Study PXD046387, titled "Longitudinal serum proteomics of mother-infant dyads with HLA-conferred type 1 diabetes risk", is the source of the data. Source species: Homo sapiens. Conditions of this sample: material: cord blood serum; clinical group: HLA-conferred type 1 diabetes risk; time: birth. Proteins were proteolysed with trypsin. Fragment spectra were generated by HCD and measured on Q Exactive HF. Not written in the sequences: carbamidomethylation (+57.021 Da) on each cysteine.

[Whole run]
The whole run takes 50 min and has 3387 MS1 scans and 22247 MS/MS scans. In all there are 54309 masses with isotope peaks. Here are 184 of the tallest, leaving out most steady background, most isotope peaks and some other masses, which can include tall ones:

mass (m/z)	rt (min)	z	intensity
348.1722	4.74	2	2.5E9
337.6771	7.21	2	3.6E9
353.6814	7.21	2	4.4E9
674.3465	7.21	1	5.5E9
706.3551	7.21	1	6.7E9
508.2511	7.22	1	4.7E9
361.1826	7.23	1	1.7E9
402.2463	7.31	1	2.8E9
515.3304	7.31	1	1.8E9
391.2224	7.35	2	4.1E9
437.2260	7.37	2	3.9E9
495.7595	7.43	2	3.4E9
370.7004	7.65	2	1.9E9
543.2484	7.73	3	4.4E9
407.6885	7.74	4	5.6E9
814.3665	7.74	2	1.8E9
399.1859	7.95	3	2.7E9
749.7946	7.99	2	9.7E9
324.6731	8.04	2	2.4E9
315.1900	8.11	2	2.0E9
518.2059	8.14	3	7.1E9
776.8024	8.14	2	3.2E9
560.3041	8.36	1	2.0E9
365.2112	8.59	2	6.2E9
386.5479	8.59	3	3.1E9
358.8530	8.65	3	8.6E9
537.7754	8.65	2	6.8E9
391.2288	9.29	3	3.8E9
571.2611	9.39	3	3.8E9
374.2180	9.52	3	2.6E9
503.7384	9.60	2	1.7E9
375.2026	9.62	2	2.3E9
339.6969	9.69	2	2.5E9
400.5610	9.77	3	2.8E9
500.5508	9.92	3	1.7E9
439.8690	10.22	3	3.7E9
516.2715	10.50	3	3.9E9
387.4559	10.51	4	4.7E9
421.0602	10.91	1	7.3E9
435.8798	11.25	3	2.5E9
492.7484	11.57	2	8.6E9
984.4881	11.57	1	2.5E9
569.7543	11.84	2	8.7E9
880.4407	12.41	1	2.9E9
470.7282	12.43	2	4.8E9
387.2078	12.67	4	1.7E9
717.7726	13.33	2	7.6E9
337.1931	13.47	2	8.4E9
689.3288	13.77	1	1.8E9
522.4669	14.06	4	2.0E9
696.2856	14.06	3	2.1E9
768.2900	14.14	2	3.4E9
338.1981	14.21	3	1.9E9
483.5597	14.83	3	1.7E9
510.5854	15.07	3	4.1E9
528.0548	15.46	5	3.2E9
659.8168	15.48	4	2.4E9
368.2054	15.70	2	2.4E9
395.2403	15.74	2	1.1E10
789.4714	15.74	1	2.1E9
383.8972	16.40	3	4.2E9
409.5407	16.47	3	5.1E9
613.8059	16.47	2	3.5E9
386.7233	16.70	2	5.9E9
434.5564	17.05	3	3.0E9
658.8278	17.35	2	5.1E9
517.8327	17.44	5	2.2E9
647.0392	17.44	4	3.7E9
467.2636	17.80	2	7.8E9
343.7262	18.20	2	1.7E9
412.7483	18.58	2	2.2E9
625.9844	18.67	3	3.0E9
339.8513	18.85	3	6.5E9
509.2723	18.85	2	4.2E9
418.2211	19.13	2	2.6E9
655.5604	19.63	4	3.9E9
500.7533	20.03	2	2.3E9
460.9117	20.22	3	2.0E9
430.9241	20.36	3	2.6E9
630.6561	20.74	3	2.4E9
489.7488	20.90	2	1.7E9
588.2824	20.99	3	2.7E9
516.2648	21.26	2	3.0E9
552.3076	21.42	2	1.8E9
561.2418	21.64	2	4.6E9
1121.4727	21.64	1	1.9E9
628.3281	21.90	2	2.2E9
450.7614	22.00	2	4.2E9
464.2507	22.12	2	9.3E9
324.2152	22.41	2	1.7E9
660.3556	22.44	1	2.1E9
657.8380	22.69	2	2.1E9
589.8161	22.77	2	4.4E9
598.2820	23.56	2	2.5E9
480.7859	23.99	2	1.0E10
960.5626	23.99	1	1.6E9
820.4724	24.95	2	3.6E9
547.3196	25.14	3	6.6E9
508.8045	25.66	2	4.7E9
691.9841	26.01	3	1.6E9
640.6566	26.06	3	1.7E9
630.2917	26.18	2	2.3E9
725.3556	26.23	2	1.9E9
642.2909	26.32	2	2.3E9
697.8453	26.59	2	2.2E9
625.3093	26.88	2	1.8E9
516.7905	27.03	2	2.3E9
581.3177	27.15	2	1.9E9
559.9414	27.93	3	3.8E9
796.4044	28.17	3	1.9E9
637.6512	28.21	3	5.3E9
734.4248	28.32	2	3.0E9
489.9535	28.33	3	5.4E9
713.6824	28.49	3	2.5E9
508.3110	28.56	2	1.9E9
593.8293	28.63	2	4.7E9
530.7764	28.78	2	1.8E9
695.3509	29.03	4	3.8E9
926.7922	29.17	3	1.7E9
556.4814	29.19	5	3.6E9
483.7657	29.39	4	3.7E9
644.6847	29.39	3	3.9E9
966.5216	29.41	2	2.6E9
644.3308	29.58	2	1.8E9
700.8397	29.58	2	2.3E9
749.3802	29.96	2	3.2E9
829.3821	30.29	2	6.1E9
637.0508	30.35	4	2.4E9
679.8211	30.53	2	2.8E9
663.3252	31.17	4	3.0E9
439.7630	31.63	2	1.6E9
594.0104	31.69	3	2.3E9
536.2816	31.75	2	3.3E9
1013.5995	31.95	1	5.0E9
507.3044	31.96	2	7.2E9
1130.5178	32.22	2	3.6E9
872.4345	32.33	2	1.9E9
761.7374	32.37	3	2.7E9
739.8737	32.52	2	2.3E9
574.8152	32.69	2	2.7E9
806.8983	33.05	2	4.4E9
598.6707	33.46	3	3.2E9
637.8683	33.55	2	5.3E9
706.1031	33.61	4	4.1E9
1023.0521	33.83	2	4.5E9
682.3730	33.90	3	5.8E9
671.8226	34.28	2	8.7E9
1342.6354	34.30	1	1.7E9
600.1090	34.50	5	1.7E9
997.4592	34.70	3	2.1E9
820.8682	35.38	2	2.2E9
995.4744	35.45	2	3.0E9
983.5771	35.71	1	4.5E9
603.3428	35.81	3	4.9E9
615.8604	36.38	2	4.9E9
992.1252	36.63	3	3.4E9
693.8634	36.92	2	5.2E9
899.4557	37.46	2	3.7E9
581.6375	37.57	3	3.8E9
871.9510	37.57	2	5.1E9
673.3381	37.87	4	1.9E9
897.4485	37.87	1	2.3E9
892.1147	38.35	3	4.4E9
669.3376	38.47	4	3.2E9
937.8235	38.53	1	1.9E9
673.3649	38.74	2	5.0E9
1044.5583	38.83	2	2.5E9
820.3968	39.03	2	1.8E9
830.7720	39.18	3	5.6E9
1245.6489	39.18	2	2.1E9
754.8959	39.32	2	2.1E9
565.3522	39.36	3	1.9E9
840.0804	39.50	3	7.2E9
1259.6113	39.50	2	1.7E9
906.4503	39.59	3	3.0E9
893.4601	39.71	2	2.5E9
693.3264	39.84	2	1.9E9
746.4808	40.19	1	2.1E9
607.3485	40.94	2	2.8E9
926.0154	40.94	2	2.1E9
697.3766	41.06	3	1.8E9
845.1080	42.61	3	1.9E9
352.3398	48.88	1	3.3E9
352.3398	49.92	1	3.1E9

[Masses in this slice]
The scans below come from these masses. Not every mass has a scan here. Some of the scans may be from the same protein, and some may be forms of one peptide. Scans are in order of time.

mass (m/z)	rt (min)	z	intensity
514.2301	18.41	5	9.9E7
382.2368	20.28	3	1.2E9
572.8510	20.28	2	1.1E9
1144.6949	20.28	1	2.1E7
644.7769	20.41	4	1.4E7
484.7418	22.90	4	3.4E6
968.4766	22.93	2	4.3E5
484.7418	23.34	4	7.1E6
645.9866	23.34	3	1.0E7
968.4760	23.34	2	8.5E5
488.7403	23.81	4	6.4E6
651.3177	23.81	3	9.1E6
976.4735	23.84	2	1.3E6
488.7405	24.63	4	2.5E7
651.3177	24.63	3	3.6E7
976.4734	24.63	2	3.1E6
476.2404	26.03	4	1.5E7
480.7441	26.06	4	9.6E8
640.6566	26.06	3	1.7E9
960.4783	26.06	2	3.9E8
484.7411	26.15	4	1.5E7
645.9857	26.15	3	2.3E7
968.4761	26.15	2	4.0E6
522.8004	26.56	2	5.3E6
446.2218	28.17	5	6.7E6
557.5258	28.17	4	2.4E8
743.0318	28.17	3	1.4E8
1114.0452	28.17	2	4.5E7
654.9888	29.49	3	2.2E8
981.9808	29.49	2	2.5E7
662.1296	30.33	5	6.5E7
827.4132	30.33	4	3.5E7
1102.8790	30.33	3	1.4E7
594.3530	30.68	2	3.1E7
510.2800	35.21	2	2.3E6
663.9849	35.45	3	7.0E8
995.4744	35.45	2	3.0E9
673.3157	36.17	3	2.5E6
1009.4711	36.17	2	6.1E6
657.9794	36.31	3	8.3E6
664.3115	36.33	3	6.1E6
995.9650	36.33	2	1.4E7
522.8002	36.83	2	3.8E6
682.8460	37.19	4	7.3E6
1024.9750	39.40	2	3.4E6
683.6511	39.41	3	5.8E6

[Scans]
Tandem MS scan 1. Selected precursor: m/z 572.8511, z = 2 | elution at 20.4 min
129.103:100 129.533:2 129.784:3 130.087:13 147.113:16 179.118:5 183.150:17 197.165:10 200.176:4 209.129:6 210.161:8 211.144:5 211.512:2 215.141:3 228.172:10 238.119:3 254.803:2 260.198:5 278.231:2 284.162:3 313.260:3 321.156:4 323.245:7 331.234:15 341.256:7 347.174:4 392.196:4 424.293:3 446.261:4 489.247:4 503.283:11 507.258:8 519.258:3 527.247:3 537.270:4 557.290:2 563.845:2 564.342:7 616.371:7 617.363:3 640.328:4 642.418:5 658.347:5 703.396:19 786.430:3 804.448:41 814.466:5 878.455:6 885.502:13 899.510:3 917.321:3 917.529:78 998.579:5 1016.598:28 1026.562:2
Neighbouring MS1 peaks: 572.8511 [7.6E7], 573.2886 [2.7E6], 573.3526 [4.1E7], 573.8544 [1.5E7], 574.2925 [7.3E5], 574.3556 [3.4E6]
Match: KVLTSLGDAIK [near certain, 99%]
Explained peaks:
mz,ion
147.11,y1
260.20,y2
331.23,y3
446.26,y4
503.28,y5
616.37,y6
703.40,y7
804.45,y8
917.53,y9
1016.60,y10
228.17,b2
341.26,b3
642.42,b6
814.47,b8
885.50,b9
998.58,b10
129.10,y1-H2O
130.09,y1-NH3
786.43,y8-H2O
899.51,y9-H2O
210.16,b2-H2O
211.14,b2-NH3
323.25,b3-H2O
424.29,b4-H2O
200.18,a2
313.26,a3
563.85,p-H2O²⁺
564.34,p-NH3²⁺

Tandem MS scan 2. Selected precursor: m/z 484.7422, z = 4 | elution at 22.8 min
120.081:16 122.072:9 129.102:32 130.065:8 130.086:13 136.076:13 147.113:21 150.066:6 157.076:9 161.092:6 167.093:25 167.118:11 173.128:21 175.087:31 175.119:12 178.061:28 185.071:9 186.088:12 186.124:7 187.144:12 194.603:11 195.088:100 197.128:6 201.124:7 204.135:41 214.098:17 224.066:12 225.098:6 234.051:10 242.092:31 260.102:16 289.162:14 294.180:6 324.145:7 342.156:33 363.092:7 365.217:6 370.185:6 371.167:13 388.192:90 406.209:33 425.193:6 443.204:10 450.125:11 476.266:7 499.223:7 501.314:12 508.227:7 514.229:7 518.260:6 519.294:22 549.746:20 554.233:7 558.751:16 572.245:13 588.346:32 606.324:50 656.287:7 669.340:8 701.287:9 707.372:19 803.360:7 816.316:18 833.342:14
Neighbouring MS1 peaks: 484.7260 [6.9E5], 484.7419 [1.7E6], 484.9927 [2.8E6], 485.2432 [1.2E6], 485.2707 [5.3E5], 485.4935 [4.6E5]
Match: GHFTEEDKATITSLW(ox)GK [very likely, 90%]
Explained peaks:
mz,ion
147.11,y1
204.14,y2
406.21,y3
519.29,y4
606.32,y5
707.37,y6
195.09,b2
342.16,b3
443.20,b4
572.25,b5
701.29,b6
816.32,b7
508.23,b9²⁺
558.75,b10²⁺
129.10,y1-H2O
130.09,y1-NH3
186.12,y2-H2O
324.15,b3-H2O
425.19,b4-H2O
554.23,b5-H2O
499.22,b9-H2O²⁺
549.75,b10-H2O²⁺
167.09,a2
173.13,int(SL-CO)
201.12,int(SL)
260.10,int(W(ox)G)
120.08,imm F

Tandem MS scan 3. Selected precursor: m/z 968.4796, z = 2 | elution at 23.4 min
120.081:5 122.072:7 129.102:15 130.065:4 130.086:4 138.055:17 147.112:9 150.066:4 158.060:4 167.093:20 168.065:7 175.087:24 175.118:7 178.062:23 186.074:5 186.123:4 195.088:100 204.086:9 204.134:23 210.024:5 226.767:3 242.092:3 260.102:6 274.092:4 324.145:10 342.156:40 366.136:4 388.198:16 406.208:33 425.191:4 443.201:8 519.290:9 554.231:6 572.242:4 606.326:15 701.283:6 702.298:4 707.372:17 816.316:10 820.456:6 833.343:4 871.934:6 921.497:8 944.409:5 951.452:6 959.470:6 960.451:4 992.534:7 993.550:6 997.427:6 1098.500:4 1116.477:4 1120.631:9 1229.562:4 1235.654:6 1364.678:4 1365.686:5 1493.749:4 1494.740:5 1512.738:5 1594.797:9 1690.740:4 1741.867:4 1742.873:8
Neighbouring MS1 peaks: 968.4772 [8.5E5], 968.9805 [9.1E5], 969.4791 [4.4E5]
The same neutral mass as scan 2, at another charge. The peaks in common include scan 2's b6, b7, y1, y2, y3, y4, y5 and y6.
Match: GHFTEEDKATITSLW(ox)GK [very likely, 90%]
Explained peaks:
mz,ion
147.11,y1
204.13,y2
406.21,y3
519.29,y4
606.33,y5
707.37,y6
820.46,y7
921.50,y8
992.53,y9
1120.63,y10
1235.65,y11
1493.75,y13
1594.80,y14
1741.87,y15
195.09,b2
342.16,b3
443.20,b4
572.24,b5
701.28,b6
816.32,b7
944.41,b8
1116.48,b10
1229.56,b11
129.10,y1-H2O
130.09,y1-NH3
186.12,y2-H2O
388.20,y3-H2O
324.15,b3-H2O
425.19,b4-H2O
554.23,b5-H2O
997.43,b9-H2O
1098.50,b10-H2O
1512.74,b14-H2O
167.09,a2
959.47,p-H2O²⁺
260.10,int(W(ox)G)
120.08,imm F
1494.74,y13+i

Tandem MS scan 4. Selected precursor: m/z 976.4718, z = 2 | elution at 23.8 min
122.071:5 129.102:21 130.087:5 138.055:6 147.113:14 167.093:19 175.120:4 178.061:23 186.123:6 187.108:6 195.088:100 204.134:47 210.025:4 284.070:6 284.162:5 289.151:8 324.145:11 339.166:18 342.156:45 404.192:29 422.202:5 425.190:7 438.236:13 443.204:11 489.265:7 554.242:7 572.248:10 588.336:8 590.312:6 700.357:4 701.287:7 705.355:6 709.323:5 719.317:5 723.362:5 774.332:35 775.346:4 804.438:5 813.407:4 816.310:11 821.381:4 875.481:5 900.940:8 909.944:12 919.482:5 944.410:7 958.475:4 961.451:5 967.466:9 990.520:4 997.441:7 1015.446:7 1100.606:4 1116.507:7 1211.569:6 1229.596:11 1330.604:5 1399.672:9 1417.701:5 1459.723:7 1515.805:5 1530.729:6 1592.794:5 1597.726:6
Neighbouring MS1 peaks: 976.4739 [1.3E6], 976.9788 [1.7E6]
Against scan 3, this peptide measures about 15.98 Da heavier. Recurring here: scan 3's b3, b4, b5, b6, b7, b8, y1 and y2. Moved by the same mass: scan 3's y3 to 422.20, y6 to 723.36.
Match: GHFTEEDKATITSLW(diox)GK [very likely, 90%]
Explained peaks:
mz,ion
147.11,y1
204.13,y2
422.20,y3
723.36,y6
195.09,b2
342.16,b3
443.20,b4
572.25,b5
701.29,b6
816.31,b7
944.41,b8
1015.45,b9
1116.51,b10
1229.60,b11
1330.60,b12
709.32,b13²⁺
1530.73,b14
129.10,y1-H2O
130.09,y1-NH3
186.12,y2-H2O
187.11,y2-NH3
404.19,y3-H2O
705.36,y6-H2O
919.48,y8-H2O
990.52,y9-H2O
1592.79,y14-H2O
324.15,b3-H2O
425.19,b4-H2O
554.24,b5-H2O
997.44,b9-H2O
1211.57,b11-H2O
1399.67,b13-H2O
167.09,a2
967.47,p-H2O²⁺

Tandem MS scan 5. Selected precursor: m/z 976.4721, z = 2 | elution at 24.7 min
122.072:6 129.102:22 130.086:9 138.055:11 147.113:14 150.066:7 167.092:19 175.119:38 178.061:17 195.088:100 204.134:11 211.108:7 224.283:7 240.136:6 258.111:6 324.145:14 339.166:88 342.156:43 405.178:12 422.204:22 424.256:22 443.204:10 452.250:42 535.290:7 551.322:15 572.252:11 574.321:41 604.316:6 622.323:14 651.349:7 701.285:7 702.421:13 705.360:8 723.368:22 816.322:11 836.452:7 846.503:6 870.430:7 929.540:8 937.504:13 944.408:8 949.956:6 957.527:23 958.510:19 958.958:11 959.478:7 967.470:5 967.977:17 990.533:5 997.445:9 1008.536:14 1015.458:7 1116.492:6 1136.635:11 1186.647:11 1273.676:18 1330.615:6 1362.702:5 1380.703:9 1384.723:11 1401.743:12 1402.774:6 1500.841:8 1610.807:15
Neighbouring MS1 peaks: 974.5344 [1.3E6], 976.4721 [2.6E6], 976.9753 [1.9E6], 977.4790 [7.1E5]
Same precursor as scan 4. Shared peaks include scan 4's b8, b9, b10, b12, y1, y2, y3 and y6.
Match: GHFTEEDKATITSLW(diox)GK [very likely, 90%]
Explained peaks:
mz,ion
147.11,y1
204.13,y2
422.20,y3
535.29,y4
622.32,y5
723.37,y6
836.45,y7
937.50,y8
1008.54,y9
1136.64,y10
1380.70,y12
1610.81,y14
195.09,b2
342.16,b3
443.20,b4
572.25,b5
701.29,b6
816.32,b7
944.41,b8
1015.46,b9
1116.49,b10
1330.62,b12
129.10,y1-H2O
130.09,y1-NH3
405.18,y3-NH3
604.32,y5-H2O
705.36,y6-H2O
990.53,y9-H2O
1362.70,y12-H2O
870.43,y15-H2O²⁺
324.15,b3-H2O
997.45,b9-H2O
167.09,a2
967.47,p-H2O²⁺
967.98,p-NH3²⁺

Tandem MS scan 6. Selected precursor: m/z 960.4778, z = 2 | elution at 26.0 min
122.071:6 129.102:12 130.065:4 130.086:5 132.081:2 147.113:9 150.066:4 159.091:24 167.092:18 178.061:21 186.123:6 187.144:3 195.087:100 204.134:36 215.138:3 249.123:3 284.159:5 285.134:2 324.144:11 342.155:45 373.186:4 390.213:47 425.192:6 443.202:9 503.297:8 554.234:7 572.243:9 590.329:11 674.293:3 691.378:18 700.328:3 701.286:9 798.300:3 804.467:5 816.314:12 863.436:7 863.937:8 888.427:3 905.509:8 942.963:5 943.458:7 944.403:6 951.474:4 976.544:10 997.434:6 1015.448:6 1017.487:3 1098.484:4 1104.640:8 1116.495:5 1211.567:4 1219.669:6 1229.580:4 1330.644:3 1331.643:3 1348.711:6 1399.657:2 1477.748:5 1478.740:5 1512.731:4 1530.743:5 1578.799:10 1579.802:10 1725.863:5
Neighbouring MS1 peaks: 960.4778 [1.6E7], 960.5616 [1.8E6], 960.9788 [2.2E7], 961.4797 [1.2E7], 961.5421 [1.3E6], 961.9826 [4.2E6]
Against scan 2, this peptide measures about 16.00 Da lighter. The peaks in common include that scan's b2, b3, b4, b5, b6, b7, y1 and y2. Shifted by that mass: scan 2's y3 to 390.21, y4 to 503.30, y5 to 590.33, y6 to 691.38.
Match: GHFTEEDKATITSLWGK [near certain, 99%]
Explained peaks:
mz,ion
147.11,y1
204.13,y2
390.21,y3
503.30,y4
590.33,y5
691.38,y6
804.47,y7
905.51,y8
976.54,y9
1104.64,y10
1219.67,y11
1348.71,y12
1477.75,y13
1578.80,y14
1725.86,y15
863.44,y15²⁺
195.09,b2
342.16,b3
443.20,b4
572.24,b5
701.29,b6
816.31,b7
944.40,b8
1015.45,b9
1116.50,b10
1229.58,b11
1530.74,b14
129.10,y1-H2O
130.09,y1-NH3
186.12,y2-H2O
373.19,y3-NH3
324.14,b3-H2O
425.19,b4-H2O
554.23,b5-H2O
798.30,b7-H2O
997.43,b9-H2O
1098.48,b10-H2O
1211.57,b11-H2O
1399.66,b13-H2O
700.33,b13-H2O²⁺
1512.73,b14-H2O
167.09,a2
951.47,p-H2O²⁺
187.14,int(TI-CO)
215.14,int(TI)
249.12,int(FT)
285.13,int(HF)
159.09,imm W
863.94,y15²⁺+i
1478.74,y13+i
1579.80,y14+i

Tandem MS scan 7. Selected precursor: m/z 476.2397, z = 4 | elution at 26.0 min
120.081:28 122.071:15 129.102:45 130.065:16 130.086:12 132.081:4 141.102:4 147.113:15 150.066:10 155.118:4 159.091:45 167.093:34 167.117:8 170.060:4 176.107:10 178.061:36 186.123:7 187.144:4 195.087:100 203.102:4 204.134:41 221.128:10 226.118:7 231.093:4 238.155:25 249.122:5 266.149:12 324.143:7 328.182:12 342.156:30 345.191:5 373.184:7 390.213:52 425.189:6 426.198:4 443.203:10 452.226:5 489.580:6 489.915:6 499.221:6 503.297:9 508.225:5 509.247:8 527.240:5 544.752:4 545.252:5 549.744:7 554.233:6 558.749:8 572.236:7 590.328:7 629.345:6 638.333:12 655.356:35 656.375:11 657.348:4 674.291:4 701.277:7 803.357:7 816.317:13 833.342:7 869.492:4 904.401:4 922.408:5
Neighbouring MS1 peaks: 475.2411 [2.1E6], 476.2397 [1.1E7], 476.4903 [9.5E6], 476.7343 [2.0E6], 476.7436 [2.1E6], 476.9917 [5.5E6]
Compared with scan 6, this peptide measures about 18.01 Da lighter. Recurring here: scan 6's b3, b4, b7, y1, y2, y3, y4 and y5.
Match: GHFTEEDKATIT(-h2o)SLWGK [likely, 80%] or GHFTEEDKAT(-h2o)ITSLWGK [long shot, 5%] or anything else [long shot, 15%]
Explained peaks, assuming the first:
mz,ion
147.11,y1
204.13,y2
390.21,y3
503.30,y4
590.33,y5
195.09,b2
342.16,b3
443.20,b4
816.32,b7
508.23,b9²⁺
558.75,b10²⁺
129.10,y1-H2O
130.09,y1-NH3
186.12,y2-H2O
373.18,y3-NH3
655.36,y6-H2O
328.18,y6-H2O²⁺
869.49,y8-H2O
324.14,b3-H2O
425.19,b4-H2O
554.23,b5-H2O
499.22,b9-H2O²⁺
549.74,b10-H2O²⁺
167.09,a2
221.13,int(FT-CO)
249.12,int(FT)
120.08,imm F
159.09,imm W

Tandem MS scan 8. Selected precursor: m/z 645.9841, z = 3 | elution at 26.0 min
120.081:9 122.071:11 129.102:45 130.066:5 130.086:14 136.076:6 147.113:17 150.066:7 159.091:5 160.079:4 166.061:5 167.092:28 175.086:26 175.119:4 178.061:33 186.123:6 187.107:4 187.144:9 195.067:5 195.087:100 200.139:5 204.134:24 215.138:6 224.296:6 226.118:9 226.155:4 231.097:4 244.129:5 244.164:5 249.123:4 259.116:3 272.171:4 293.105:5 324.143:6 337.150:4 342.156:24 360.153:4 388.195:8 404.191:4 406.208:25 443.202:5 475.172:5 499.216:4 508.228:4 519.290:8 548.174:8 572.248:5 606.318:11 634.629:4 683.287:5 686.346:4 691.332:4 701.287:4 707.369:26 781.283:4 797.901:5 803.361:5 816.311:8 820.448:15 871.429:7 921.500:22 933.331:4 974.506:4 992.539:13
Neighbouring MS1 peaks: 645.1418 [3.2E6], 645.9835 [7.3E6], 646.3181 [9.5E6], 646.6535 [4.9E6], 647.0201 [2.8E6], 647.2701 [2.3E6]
The same neutral mass as scan 2, at another charge, but 3 min later. Shared peaks include scan 2's b7, b9²⁺, y1, y2, y3, y4, y5 and y6.
Match: GHFTEEDKATITSLW(ox)GK [very likely, 90%]
Explained peaks:
mz,ion
147.11,y1
204.13,y2
406.21,y3
519.29,y4
606.32,y5
707.37,y6
820.45,y7
921.50,y8
992.54,y9
797.90,y14²⁺
871.43,y15²⁺
195.09,b2
342.16,b3
443.20,b4
572.25,b5
701.29,b6
816.31,b7
508.23,b9²⁺
129.10,y1-H2O
130.09,y1-NH3
186.12,y2-H2O
187.11,y2-NH3
388.20,y3-H2O
324.14,b3-H2O
683.29,b6-H2O
499.22,b9-H2O²⁺
167.09,a2
187.14,int(TI-CO)
200.14,int(KA)
215.14,int(TI)
231.10,int(TE)
244.13,int(DK)
249.12,int(FT)
120.08,imm F
159.09,imm W

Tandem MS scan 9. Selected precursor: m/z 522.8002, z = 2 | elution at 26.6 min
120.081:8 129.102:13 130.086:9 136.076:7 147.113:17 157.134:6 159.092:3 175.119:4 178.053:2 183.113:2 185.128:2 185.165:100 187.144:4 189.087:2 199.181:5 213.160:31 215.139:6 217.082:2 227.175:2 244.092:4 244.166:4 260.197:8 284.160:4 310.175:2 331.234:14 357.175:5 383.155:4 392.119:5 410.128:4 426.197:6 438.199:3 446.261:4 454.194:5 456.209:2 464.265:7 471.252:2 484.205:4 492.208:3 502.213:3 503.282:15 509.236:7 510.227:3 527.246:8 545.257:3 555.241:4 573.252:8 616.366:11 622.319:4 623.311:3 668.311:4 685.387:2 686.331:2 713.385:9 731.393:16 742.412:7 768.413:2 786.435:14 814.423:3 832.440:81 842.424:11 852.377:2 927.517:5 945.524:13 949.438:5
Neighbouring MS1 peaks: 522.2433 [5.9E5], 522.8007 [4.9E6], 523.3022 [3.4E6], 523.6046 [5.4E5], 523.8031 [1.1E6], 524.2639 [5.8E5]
Compared with scan 1, this peptide measures about 100.10 Da lighter. Shared peaks include that scan's y1, y2, y3, y4, y5 and y6.
Match: VLTS(fo)LGDAIK [very likely, 90%]
Explained peaks:
mz,ion
147.11,y1
260.20,y2
331.23,y3
446.26,y4
503.28,y5
616.37,y6
731.39,y7
832.44,y8
945.52,y9
213.16,b2
129.10,y1-H2O
130.09,y1-NH3
713.39,y7-H2O
814.42,y8-H2O
927.52,y9-H2O
464.27,y9-H2O²⁺
185.17,a2
157.13,int(AI-CO)
185.13,int(AI)
187.14,int(LT-CO)
189.09,int(TS(fo)-CO)
215.14,int(LT)
217.08,int(TS(fo))
244.09,int(GDA)
357.18,int(LGDA)

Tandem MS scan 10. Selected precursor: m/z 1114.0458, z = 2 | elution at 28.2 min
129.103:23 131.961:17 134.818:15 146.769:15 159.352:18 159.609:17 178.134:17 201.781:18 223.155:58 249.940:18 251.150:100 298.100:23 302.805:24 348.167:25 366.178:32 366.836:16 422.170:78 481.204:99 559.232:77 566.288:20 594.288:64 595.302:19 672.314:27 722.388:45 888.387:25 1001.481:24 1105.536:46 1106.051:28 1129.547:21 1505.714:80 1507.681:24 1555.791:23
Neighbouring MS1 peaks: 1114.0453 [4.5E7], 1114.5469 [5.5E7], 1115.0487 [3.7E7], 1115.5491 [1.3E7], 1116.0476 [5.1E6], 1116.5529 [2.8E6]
Match: HLDDLKGTFAQLSELHCDK [near certain, 99%]
Explained peaks:
mz,ion
422.17,y3
559.23,y4
672.31,y5
888.39,y7
1001.48,y8
1129.55,y9
1505.71,y13
251.15,b2
366.18,b3
481.20,b4
594.29,b5
722.39,b6
1555.79,b14
129.10,y1-H2O
348.17,b3-H2O
223.16,a2
1105.54,p-NH3²⁺

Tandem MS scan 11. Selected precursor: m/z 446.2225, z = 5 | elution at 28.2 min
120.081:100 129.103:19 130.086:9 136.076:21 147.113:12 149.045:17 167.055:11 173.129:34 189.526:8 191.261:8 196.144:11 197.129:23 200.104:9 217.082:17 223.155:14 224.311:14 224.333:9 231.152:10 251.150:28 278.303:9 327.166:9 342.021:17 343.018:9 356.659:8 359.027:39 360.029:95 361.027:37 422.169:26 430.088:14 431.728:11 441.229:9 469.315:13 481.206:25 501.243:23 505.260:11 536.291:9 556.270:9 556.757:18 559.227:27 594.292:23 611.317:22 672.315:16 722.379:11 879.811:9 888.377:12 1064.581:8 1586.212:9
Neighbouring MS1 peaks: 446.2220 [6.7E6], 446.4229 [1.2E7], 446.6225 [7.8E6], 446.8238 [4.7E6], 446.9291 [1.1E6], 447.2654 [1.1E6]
Same neutral mass as scan 10, at another charge and at about the same time. Shared peaks include that scan's b2, b4, b5, b6, y3, y4, y5 and y7.
Match: HLDDLKGTFAQLSELHCDK [near certain, 99%]
Explained peaks:
mz,ion
147.11,y1
422.17,y3
559.23,y4
672.32,y5
888.38,y7
501.24,y8²⁺
251.15,b2
481.21,b4
594.29,b5
722.38,b6
129.10,y1-H2O
130.09,y1-NH3
556.27,y9-H2O²⁺
556.76,y9-NH3²⁺
431.73,b8-H2O²⁺
505.26,b9-H2O²⁺
223.16,a2
200.10,int(AQ)
217.08,int(SE)
120.08,imm F

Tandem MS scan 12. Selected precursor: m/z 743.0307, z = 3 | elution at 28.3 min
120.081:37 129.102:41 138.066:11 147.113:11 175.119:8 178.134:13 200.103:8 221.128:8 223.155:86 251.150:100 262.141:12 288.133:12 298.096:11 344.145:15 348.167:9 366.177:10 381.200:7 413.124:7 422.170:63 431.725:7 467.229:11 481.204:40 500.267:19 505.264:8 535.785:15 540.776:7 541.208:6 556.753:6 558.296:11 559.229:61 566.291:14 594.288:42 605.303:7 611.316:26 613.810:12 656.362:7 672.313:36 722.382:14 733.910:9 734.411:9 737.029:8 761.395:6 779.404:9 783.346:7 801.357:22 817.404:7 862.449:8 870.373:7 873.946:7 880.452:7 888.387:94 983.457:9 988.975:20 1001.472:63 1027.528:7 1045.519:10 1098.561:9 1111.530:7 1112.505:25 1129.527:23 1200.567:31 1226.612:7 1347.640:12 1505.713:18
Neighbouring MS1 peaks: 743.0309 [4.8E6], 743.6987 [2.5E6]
The same neutral mass as scan 11, at another charge and at about the same time. Recurring here: scan 11's b4, b5, b6, y1, y3, y4, y5 and y7.
Match: HLDDLKGTFAQLSELHCDK [near certain, 99%]
Explained peaks:
mz,ion
147.11,y1
262.14,y2
422.17,y3
559.23,y4
672.31,y5
801.36,y6
888.39,y7
1001.47,y8
1129.53,y9
1200.57,y10
1347.64,y11
1505.71,y13
817.40,y14²⁺
873.95,y15²⁺
988.98,y17²⁺
1045.52,y18²⁺
251.15,b2
366.18,b3
481.20,b4
594.29,b5
722.38,b6
779.40,b7
880.45,b8
1027.53,b9
1098.56,b10
1226.61,b11
613.81,b11²⁺
129.10,y1-H2O
783.35,y6-H2O
870.37,y7-H2O
983.46,y8-H2O
1111.53,y9-H2O
1112.51,y9-NH3
556.75,y9-NH3²⁺
348.17,b3-H2O
761.40,b7-H2O
381.20,b7-H2O²⁺
862.45,b8-H2O
431.73,b8-H2O²⁺
505.26,b9-H2O²⁺
540.78,b10-H2O²⁺
605.30,b11-NH3²⁺
223.16,a2
566.29,a5
737.03,p-H2O³⁺
200.10,int(AQ)
298.10,int(HC)
344.15,int(LDD)
413.12,int(HCD)
120.08,imm F

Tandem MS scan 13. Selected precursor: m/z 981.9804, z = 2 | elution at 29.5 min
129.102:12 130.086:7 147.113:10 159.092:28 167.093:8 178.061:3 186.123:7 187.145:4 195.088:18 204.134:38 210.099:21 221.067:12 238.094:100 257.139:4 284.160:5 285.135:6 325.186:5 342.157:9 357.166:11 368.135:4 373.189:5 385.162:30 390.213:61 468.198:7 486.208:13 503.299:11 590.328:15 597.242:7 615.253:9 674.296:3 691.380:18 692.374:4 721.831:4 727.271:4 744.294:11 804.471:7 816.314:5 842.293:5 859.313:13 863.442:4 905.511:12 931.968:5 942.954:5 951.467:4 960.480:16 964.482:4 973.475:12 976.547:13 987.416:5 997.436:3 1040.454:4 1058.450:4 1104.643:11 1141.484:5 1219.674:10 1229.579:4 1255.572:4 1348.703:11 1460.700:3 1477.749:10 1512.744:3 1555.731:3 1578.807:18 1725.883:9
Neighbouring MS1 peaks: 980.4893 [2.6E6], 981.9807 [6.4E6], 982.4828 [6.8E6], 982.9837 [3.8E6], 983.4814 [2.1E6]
Compared with scan 6, this peptide measures about 43.01 Da heavier. Recurring here: that scan's y9, y10, y11, y12, y13, y14, y15 and y15²⁺. Shifted by that mass: scan 6's b2 to 238.09, b3 to 385.16, b4 to 486.21, b5 to 615.25, b6 to 744.29.
Match: (carb)-GHFTEEDKATITSLWGK [very likely, 90%]
Explained peaks:
mz,ion
147.11,y1
204.13,y2
390.21,y3
503.30,y4
590.33,y5
691.38,y6
804.47,y7
905.51,y8
976.55,y9
1104.64,y10
1219.67,y11
1348.70,y12
1477.75,y13
1578.81,y14
1725.88,y15
863.44,y15²⁺
931.97,y16²⁺
238.09,b2
385.16,b3
486.21,b4
615.25,b5
744.29,b6
859.31,b7
987.42,b8
1058.45,b9
129.10,y1-H2O
130.09,y1-NH3
186.12,y2-H2O
373.19,y3-NH3
468.20,b4-H2O
597.24,b5-H2O
1040.45,b9-H2O
1141.48,b10-H2O
1255.57,b11-NH3
721.83,b13-H2O²⁺
1555.73,b14-H2O
210.10,a2
357.17,a3
973.48,p-NH3²⁺
257.14,int(HF-CO)
285.14,int(HF)
159.09,imm W

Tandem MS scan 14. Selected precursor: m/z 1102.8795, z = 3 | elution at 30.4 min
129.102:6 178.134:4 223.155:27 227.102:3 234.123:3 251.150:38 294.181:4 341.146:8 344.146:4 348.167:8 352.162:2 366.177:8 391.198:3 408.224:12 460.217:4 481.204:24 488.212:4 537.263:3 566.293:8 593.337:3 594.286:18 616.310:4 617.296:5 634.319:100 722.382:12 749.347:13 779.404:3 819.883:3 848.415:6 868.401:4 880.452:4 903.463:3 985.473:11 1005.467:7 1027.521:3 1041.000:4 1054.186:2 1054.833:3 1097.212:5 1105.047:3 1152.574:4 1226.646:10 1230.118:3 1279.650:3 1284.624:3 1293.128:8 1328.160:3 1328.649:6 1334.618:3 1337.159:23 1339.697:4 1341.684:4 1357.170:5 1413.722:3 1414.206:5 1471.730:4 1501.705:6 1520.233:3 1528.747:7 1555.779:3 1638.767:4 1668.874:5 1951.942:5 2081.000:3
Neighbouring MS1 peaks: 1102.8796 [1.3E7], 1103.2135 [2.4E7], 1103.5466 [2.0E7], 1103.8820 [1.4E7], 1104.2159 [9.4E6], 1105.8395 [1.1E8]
Against scan 10, this peptide measures about 1079.54 Da heavier. The peaks in common include that scan's b2, b3, b4, b5, b6 and b14. Shifted by that mass: that scan's y3 to 1501.71 (y12 here), y4 to 1638.77 (y13 here).
Match: HLDDLKGTFAQLSELHCDKLHVDPENFK [near certain, 99%]
Explained peaks:
mz,ion
294.18,y2
408.22,y3
537.26,y4
634.32,y5
749.35,y6
848.42,y7
985.47,y8
1226.65,y10
1341.68,y11
1501.71,y12
1638.77,y13
819.88,y13²⁺
1293.13,y22²⁺
1357.17,y23²⁺
1413.72,y24²⁺
1528.75,y26²⁺
251.15,b2
366.18,b3
481.20,b4
594.29,b5
722.38,b6
779.40,b7
880.45,b8
1027.52,b9
1339.70,b12
1555.78,b14
1668.87,b15
903.46,b16²⁺
2081.00,b18
1041.00,b18²⁺
1105.05,b19²⁺
1230.12,b21²⁺
1279.65,b22²⁺
1337.16,b23²⁺
129.10,y1-H2O
391.20,y3-NH3
616.31,y5-H2O
617.30,y5-NH3
1284.62,y22-NH3²⁺
1520.23,y26-NH3²⁺
348.17,b3-H2O
1152.57,b20-H2O²⁺
1328.16,b23-H2O²⁺
1328.65,b23-NH3²⁺
223.16,a2
566.29,a5
1097.21,p-NH3³⁺
227.10,int(PE)
341.15,int(PEN)
344.15,int(LDD)
352.16,int(HVD)
488.21,int(PENF)

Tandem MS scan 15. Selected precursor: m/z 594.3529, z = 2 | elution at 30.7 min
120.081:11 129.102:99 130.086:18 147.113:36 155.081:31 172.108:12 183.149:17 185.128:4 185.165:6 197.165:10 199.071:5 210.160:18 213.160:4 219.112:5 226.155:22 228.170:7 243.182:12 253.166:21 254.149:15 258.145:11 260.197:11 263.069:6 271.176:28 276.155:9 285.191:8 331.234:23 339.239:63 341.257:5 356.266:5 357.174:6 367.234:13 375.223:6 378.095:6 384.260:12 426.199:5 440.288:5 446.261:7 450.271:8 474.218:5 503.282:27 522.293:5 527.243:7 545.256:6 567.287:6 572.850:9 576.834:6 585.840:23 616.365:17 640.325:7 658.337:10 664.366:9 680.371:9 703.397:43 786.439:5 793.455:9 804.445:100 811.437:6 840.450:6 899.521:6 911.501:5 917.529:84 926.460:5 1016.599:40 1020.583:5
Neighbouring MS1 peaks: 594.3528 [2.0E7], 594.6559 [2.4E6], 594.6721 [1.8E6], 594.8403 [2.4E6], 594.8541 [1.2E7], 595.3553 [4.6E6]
Against scan 1, the neutral mass is about 43.00 Da heavier. Recurring here: scan 1's y3, y4, y5, y6, y7, y8, y9 and y10. Shifted by that mass: that scan's b2 to 271.18, b3 to 384.26.
Match: (carb)-KVLTSLGDAIK [very likely, 90%]
Explained peaks:
mz,ion
147.11,y1
260.20,y2
331.23,y3
446.26,y4
503.28,y5
616.37,y6
703.40,y7
804.45,y8
917.53,y9
1016.60,y10
172.11,b1
271.18,b2
384.26,b3
129.10,y1-H2O
130.09,y1-NH3
786.44,y8-H2O
899.52,y9-H2O
253.17,b2-H2O
254.15,b2-NH3
367.23,b3-NH3
840.45,b8-NH3
243.18,a2
356.27,a3
585.84,p-NH3²⁺
185.13,int(AI)
185.17,int(VL-CO)
213.16,int(VL)
258.15,int(SLG)
357.17,int(LGDA)

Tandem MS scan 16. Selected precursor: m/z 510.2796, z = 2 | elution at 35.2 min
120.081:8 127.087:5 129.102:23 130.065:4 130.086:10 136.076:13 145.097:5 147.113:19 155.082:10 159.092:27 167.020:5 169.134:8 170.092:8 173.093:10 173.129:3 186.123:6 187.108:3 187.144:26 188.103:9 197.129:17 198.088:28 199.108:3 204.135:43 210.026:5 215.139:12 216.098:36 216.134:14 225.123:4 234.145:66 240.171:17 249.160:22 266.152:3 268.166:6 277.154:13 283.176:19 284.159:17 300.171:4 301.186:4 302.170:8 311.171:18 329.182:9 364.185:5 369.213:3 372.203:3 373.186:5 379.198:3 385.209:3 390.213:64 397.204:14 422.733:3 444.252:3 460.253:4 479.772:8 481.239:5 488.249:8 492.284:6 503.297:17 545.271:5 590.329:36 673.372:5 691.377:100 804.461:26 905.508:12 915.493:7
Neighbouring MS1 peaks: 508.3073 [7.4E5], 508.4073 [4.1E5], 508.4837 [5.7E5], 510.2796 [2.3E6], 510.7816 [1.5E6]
Relative to scan 13, the neutral mass is about 943.40 Da lighter. Recurring here: that scan's y1, y2, y3, y4, y5, y6, y7 and y8.
Match: (carb)-ATITSLWGK [very likely, 90%]
Explained peaks:
mz,ion
147.11,y1
204.14,y2
390.21,y3
503.30,y4
590.33,y5
691.38,y6
804.46,y7
905.51,y8
216.10,b2
329.18,b3
129.10,y1-H2O
130.09,y1-NH3
186.12,y2-H2O
187.11,y2-NH3
372.20,y3-H2O
373.19,y3-NH3
673.37,y6-H2O
444.25,y8-H2O²⁺
198.09,b2-H2O
311.17,b3-H2O
188.10,a2
301.19,a3
187.14,int(TI-CO)
197.13,int(TI-H2O)
215.14,int(TI)
284.16,int(ITS-H2O)
300.17,int(LW)
302.17,int(ITS)
488.25,int(TSLW)
159.09,imm W

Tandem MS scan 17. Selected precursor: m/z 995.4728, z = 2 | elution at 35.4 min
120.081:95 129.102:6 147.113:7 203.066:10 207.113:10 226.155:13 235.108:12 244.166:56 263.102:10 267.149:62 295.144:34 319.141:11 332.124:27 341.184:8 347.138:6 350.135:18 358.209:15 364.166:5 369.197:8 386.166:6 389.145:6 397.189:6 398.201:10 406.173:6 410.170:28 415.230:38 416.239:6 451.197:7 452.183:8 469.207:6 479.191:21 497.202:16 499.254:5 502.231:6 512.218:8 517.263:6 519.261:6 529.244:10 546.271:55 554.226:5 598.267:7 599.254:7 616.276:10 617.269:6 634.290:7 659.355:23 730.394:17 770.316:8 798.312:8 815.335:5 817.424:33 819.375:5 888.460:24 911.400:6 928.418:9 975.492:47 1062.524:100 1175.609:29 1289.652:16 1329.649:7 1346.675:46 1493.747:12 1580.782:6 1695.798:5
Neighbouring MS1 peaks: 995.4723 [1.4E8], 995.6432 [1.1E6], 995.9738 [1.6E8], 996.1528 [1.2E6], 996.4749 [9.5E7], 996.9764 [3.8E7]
Match: FFDSFGNLSSASAIMGNPK [near certain, 99%]
Explained peaks:
mz,ion
147.11,y1
244.17,y2
358.21,y3
415.23,y4
546.27,y5
659.36,y6
730.39,y7
817.42,y8
888.46,y9
975.49,y10
1062.52,y11
1175.61,y12
1289.65,y13
1346.68,y14
1493.75,y15
1580.78,y16
1695.80,y17
295.14,b2
410.17,b3
497.20,b4
815.34,b7
928.42,b8
129.10,y1-H2O
226.16,y2-H2O
341.18,y3-NH3
398.20,y4-NH3
529.24,y5-NH3
1329.65,y14-NH3
479.19,b4-H2O
798.31,b7-NH3
911.40,b8-NH3
267.15,a2
469.21,a4
203.07,int(DS)
207.11,int(SF-CO)
235.11,int(SF)
263.10,int(FD)
319.14,int(FGN)
332.12,int(FDS-H2O)
350.14,int(FDS)
406.17,int(SFGN)
120.08,imm F

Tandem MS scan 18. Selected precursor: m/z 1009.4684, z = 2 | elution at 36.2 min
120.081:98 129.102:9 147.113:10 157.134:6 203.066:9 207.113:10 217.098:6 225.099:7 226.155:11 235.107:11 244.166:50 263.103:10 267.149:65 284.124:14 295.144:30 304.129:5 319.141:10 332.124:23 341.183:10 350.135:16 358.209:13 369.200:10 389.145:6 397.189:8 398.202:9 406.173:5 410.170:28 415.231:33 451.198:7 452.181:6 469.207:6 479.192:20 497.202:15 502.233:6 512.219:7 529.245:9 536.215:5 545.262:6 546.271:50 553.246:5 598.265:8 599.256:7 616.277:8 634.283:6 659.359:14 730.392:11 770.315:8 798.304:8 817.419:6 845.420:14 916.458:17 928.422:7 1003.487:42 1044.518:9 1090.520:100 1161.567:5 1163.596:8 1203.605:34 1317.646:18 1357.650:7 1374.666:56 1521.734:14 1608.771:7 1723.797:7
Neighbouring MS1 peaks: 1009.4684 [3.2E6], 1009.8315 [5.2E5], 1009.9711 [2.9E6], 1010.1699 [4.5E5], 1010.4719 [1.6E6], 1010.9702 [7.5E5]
Relative to scan 17, this peptide measures about 27.99 Da heavier. Shared peaks include scan 17's b8, y1, y2, y3, y4, y5, y6 and y7. Moved by the same mass: scan 17's y8 to 845.42, y9 to 916.46, y10 to 1003.49, y11 to 1090.52, y12 to 1203.61.
Match: FFDSFGNLSSAS(fo)AIMGNPK [very likely, 90%]
Explained peaks:
mz,ion
147.11,y1
244.17,y2
358.21,y3
415.23,y4
546.27,y5
659.36,y6
730.39,y7
845.42,y8
916.46,y9
1003.49,y10
1090.52,y11
1203.61,y12
1317.65,y13
1374.67,y14
1521.73,y15
1608.77,y16
1723.80,y17
295.14,b2
410.17,b3
497.20,b4
928.42,b8
129.10,y1-H2O
226.16,y2-H2O
341.18,y3-NH3
398.20,y4-NH3
529.25,y5-NH3
1357.65,y14-NH3
479.19,b4-H2O
798.30,b7-NH3
267.15,a2
469.21,a4
203.07,int(DS)
207.11,int(SF-CO)
217.10,int(SF-H2O)
235.11,int(SF)
263.10,int(FD)
319.14,int(FGN)
332.12,int(FDS-H2O)
350.14,int(FDS)
406.17,int(SFGN)
120.08,imm F

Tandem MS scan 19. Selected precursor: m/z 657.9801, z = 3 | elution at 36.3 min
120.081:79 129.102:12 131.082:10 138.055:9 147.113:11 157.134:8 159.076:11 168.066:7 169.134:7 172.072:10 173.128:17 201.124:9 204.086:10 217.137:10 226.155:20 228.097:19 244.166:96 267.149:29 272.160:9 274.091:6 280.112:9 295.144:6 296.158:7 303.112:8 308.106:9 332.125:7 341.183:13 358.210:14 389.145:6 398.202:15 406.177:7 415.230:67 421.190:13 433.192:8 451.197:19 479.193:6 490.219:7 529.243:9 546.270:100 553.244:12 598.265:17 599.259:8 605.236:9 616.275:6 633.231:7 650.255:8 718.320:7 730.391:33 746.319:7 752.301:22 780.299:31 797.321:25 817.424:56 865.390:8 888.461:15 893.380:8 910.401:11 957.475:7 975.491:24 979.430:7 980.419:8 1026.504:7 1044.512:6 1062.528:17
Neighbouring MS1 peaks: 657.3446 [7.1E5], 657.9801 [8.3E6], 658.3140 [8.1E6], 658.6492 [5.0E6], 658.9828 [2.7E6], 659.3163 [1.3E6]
Relative to scan 17, this peptide measures about 18.01 Da lighter. Shared peaks include that scan's y3, y4, y5, y7, y8, y9, y10 and y11. Shifted by that mass: scan 17's b4 to 479.19, b7 to 797.32, b8 to 910.40.
Match: FFD(-h2o)SFGNLSSASAIMGNPK [toss-up, 60%] or FFDS(-h2o)FGNLSSASAIMGNPK [long shot, 20%] or anything else [long shot, 20%]
Explained peaks, assuming the first:
mz,ion
147.11,y1
244.17,y2
358.21,y3
415.23,y4
546.27,y5
730.39,y7
817.42,y8
888.46,y9
975.49,y10
1062.53,y11
295.14,b2
479.19,b4
797.32,b7
910.40,b8
129.10,y1-H2O
226.16,y2-H2O
341.18,y3-NH3
398.20,y4-NH3
529.24,y5-NH3
957.48,y10-H2O
1044.51,y11-H2O
780.30,b7-NH3
893.38,b8-NH3
979.43,b9-H2O
980.42,b9-NH3
267.15,a2
451.20,a4
131.08,int(SA-CO)
159.08,int(SA)
172.07,int(GN)
173.13,int(LS-CO)
201.12,int(LS)
272.16,int(SAI)
303.11,int(MGN)
332.13,int(FD(-h2o)S)
389.15,int(D(-h2o)SFG)
120.08,imm F

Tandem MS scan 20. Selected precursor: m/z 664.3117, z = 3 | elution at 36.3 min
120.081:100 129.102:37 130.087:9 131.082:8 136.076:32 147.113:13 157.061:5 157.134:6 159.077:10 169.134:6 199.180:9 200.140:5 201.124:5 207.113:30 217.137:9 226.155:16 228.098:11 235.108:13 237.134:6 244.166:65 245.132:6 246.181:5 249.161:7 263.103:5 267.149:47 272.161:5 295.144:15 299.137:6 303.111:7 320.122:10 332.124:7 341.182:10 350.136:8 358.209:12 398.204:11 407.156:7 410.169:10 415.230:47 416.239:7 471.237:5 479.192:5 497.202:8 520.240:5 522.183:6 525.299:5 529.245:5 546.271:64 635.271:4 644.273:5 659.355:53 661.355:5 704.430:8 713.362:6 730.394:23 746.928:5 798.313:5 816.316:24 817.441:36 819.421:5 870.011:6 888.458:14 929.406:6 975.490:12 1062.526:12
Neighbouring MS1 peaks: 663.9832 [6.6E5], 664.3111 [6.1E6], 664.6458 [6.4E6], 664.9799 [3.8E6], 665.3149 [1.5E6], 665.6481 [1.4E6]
Relative to scan 17, this peptide measures about 0.98 Da heavier. Recurring here: scan 17's y3, y4, y5, y6, y7, y9, y10 and y11. Shifted by that mass: scan 17's b7 to 816.32, b8 to 929.41.
Match: FFDSFGN(deam)LSSASAIMGNPK [near certain, 98%]
Explained peaks:
mz,ion
147.11,y1
244.17,y2
358.21,y3
415.23,y4
546.27,y5
659.36,y6
730.39,y7
888.46,y9
975.49,y10
1062.53,y11
295.14,b2
410.17,b3
497.20,b4
644.27,b5
816.32,b7
929.41,b8
129.10,y1-H2O
130.09,y1-NH3
226.16,y2-H2O
341.18,y3-NH3
398.20,y4-NH3
529.25,y5-NH3
713.36,y7-NH3
479.19,b4-H2O
798.31,b7-H2O
267.15,a2
131.08,int(SA-CO)
159.08,int(SA)
201.12,int(LS)
207.11,int(SF-CO)
217.14,int(IM-CO)
235.11,int(SF)
245.13,int(IM)
263.10,int(FD)
272.16,int(SAI)
303.11,int(MGN)
320.12,int(FGN(deam))
332.12,int(FDS-H2O)
350.14,int(FDS)
407.16,int(DSFG)
120.08,imm F

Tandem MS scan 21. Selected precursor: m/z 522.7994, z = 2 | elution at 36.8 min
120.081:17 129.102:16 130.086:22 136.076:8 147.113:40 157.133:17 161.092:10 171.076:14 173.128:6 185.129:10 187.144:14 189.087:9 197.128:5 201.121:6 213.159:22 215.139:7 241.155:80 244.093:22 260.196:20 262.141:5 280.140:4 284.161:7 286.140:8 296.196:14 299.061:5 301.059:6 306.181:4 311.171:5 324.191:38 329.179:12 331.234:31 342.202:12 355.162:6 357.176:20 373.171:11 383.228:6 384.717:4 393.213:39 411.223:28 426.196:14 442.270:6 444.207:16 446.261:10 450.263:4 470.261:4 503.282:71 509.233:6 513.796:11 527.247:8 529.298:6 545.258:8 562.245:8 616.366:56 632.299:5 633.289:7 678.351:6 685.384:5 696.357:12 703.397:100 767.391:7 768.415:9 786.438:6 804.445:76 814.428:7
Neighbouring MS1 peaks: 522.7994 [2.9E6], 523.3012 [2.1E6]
Same precursor as scan 9, but 10 min later. A modification may sit on another residue here, which would move the fragments between the two sites. Shared peaks include scan 9's y1, y2, y3, y4, y5 and y6.
Match: (fo)-VLTSLGDAIK [very likely, 85%] or anything else [long shot, 15%]
Explained peaks:
mz,ion
147.11,y1
260.20,y2
331.23,y3
446.26,y4
503.28,y5
616.37,y6
703.40,y7
804.45,y8
241.16,b2
342.20,b3
129.10,y1-H2O
130.09,y1-NH3
685.38,y7-H2O
786.44,y8-H2O
450.26,y9-H2O²⁺
324.19,b3-H2O
411.22,b4-H2O
696.36,b7-H2O
767.39,b8-H2O
213.16,a2
513.80,p-H2O²⁺
157.13,int(AI-CO)
161.09,int(TS-CO)
171.08,int(TS-H2O)
173.13,int(SL-CO)
185.13,int(AI)
187.14,int(LT-CO)
189.09,int(TS)
197.13,int(LT-H2O)
201.12,int(SL)
215.14,int(LT)
244.09,int(GDA)
286.14,int(LGD)
357.18,int(LGDA)
373.17,int(SLGD)

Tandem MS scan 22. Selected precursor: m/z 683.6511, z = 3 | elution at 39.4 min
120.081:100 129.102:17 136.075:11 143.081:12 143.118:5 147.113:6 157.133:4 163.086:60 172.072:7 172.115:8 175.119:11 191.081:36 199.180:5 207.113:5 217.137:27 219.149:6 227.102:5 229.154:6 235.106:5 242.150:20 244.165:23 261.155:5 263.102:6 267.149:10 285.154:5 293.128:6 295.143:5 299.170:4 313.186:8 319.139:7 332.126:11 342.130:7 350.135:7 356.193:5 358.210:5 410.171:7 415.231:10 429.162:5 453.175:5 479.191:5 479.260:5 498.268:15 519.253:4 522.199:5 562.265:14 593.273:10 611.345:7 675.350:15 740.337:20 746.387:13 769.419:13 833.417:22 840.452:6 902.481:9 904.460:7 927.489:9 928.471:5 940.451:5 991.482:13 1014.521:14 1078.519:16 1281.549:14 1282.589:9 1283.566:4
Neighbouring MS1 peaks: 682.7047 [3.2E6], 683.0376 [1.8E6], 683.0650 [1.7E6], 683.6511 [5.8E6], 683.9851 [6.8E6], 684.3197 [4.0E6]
Against scan 17, this peptide measures about 59.00 Da heavier. The peaks in common include scan 17's y1, y2, y3 and y4.
Match: (carb)-FFDSFGNLSSASAIM(ox)GNPK [likely, 75%] or anything else [long shot, 25%]
Explained peaks:
mz,ion
147.11,y1
244.17,y2
358.21,y3
415.23,y4
562.27,y5
675.35,y6
746.39,y7
833.42,y8
904.46,y9
991.48,y10
1078.52,y11
191.08,b1
453.18,b3
129.10,y1-H2O
498.27,y5-CH4SO
769.42,y8-CH4SO
840.45,y9-CH4SO
927.49,y10-CH4SO
1014.52,y11-CH4SO
522.20,b4-H2O
163.09,a1
172.07,int(GN)
207.11,int(SF-CO)
235.11,int(SF)
263.10,int(FD)
285.15,int(GNL)
319.14,int(FGN)
332.13,int(FDS-H2O)
350.14,int(FDS)
120.08,imm F

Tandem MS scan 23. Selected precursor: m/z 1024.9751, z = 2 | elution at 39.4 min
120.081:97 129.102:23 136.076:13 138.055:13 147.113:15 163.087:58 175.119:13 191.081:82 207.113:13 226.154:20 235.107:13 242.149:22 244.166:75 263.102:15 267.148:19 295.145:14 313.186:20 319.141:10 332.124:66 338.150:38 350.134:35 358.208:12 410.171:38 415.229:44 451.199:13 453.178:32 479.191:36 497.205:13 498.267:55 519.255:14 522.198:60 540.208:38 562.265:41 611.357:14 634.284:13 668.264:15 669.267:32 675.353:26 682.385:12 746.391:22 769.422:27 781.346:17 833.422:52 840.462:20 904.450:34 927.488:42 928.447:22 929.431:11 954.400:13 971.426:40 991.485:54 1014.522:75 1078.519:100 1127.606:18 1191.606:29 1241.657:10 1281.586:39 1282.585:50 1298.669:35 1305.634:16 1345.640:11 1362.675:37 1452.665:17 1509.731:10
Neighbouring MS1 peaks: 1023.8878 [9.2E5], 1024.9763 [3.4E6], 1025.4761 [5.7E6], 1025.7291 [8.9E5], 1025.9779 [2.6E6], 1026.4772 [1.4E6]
Compared with scan 17, this peptide measures about 59.00 Da heavier. Recurring here: scan 17's y1, y2, y3 and y4.
Match: (carb)-FFDSFGNLSSASAIM(ox)GNPK [very likely, 85%] or anything else [long shot, 15%]
Explained peaks:
mz,ion
147.11,y1
244.17,y2
358.21,y3
415.23,y4
562.27,y5
675.35,y6
746.39,y7
833.42,y8
904.45,y9
991.49,y10
1078.52,y11
1191.61,y12
1305.63,y13
1362.68,y14
1509.73,y15
191.08,b1
338.15,b2
453.18,b3
540.21,b4
971.43,b8
129.10,y1-H2O
226.15,y2-H2O
498.27,y5-CH4SO
682.39,y7-CH4SO
769.42,y8-CH4SO
840.46,y9-CH4SO
927.49,y10-CH4SO
1014.52,y11-CH4SO
1127.61,y12-CH4SO
1298.67,y14-CH4SO
1345.64,y14-NH3
522.20,b4-H2O
669.27,b5-H2O
954.40,b8-NH3
163.09,a1
207.11,int(SF-CO)
235.11,int(SF)
263.10,int(FD)
319.14,int(FGN)
332.12,int(FDS-H2O)
350.13,int(FDS)
497.21,int(FDSF)
120.08,imm F

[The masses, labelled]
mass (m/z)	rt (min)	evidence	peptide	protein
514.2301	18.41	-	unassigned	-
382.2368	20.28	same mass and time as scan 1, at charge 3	KVLTSLGDAIK	HBG2 (or a close relative)
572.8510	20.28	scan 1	KVLTSLGDAIK	HBG2 (or a close relative)
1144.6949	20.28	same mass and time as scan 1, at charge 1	KVLTSLGDAIK	HBG2 (or a close relative)
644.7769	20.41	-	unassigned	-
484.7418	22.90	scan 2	GHFTEEDKATITSLW(ox)GK	HBG2 (or a close relative)
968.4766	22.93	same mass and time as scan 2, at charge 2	GHFTEEDKATITSLW(ox)GK	HBG2 (or a close relative)
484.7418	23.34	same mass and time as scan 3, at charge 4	GHFTEEDKATITSLW(ox)GK	HBG2 (or a close relative)
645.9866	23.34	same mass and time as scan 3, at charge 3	GHFTEEDKATITSLW(ox)GK	HBG2 (or a close relative)
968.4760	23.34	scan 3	GHFTEEDKATITSLW(ox)GK	HBG2 (or a close relative)
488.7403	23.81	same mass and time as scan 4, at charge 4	GHFTEEDKATITSLW(diox)GK	HBG2 (or a close relative)
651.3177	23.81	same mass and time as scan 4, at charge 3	GHFTEEDKATITSLW(diox)GK	HBG2 (or a close relative)
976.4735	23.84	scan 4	GHFTEEDKATITSLW(diox)GK	HBG2 (or a close relative)
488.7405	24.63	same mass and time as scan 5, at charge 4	GHFTEEDKATITSLW(diox)GK	HBG2 (or a close relative)
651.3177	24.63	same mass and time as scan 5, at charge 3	GHFTEEDKATITSLW(diox)GK	HBG2 (or a close relative)
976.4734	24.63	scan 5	GHFTEEDKATITSLW(diox)GK	HBG2 (or a close relative)
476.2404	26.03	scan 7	GHFTEEDKATIT(-h2o)SLWGK (site uncertain)	HBG2 (or a close relative)
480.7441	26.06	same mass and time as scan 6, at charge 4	GHFTEEDKATITSLWGK	HBG2 (or a close relative)
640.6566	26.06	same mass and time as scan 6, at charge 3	GHFTEEDKATITSLWGK	HBG2 (or a close relative)
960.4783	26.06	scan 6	GHFTEEDKATITSLWGK	HBG2 (or a close relative)
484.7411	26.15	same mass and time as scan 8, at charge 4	GHFTEEDKATITSLW(ox)GK	HBG2 (or a close relative)
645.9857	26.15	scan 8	GHFTEEDKATITSLW(ox)GK	HBG2 (or a close relative)
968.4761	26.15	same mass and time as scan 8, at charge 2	GHFTEEDKATITSLW(ox)GK	HBG2 (or a close relative)
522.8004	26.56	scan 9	VLTS(fo)LGDAIK	HBG2 (or a close relative)
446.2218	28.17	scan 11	HLDDLKGTFAQLSELHCDK	HBG2 (or a close relative)
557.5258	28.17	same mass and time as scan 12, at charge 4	HLDDLKGTFAQLSELHCDK	HBG2 (or a close relative)
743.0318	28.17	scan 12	HLDDLKGTFAQLSELHCDK	HBG2 (or a close relative)
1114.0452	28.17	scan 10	HLDDLKGTFAQLSELHCDK	HBG2 (or a close relative)
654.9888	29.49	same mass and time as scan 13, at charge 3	(carb)-GHFTEEDKATITSLWGK	HBG2 (or a close relative)
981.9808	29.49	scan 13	(carb)-GHFTEEDKATITSLWGK	HBG2 (or a close relative)
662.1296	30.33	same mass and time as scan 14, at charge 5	HLDDLKGTFAQLSELHCDKLHVDPENFK	HBG2 (or a close relative)
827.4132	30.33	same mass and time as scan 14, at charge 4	HLDDLKGTFAQLSELHCDKLHVDPENFK	HBG2 (or a close relative)
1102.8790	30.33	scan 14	HLDDLKGTFAQLSELHCDKLHVDPENFK	HBG2 (or a close relative)
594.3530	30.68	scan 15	(carb)-KVLTSLGDAIK	HBG2 (or a close relative)
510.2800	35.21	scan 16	(carb)-ATITSLWGK	HBG2 (or a close relative)
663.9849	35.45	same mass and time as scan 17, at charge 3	FFDSFGNLSSASAIMGNPK	HBG2 (or a close relative)
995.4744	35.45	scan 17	FFDSFGNLSSASAIMGNPK	HBG2 (or a close relative)
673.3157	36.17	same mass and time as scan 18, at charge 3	FFDSFGNLSSAS(fo)AIMGNPK	HBG2 (or a close relative)
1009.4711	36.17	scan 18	FFDSFGNLSSAS(fo)AIMGNPK	HBG2 (or a close relative)
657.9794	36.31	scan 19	FFD(-h2o)SFGNLSSASAIMGNPK (site uncertain)	HBG2 (or a close relative)
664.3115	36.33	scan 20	FFDSFGN(deam)LSSASAIMGNPK	HBG2 (or a close relative)
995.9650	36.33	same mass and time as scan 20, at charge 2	FFDSFGN(deam)LSSASAIMGNPK	HBG2 (or a close relative)
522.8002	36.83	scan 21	(fo)-VLTSLGDAIK	HBG2 (or a close relative)
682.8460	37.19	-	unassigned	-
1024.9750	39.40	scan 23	(carb)-FFDSFGNLSSASAIM(ox)GNPK	HBG2 (or a close relative)
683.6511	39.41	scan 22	(carb)-FFDSFGNLSSASAIM(ox)GNPK (uncertain)	HBG2 (or a close relative), if the peptide is right

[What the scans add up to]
- Scans 1, 2, 3, 4, 5, 6, 7, 8, 9, 10, 11, 12, 13, 14, 15, 16, 17, 18, 19, 20, 21 and 23: 7 peptides of Hemoglobin subunit gamma-2 (HBG2, P69892). These scans cover residues 2-18, 42-60 and 67-105 of its 147 residues. 5 of the peptides could also come from a close relative. Scan 22 may belong here too.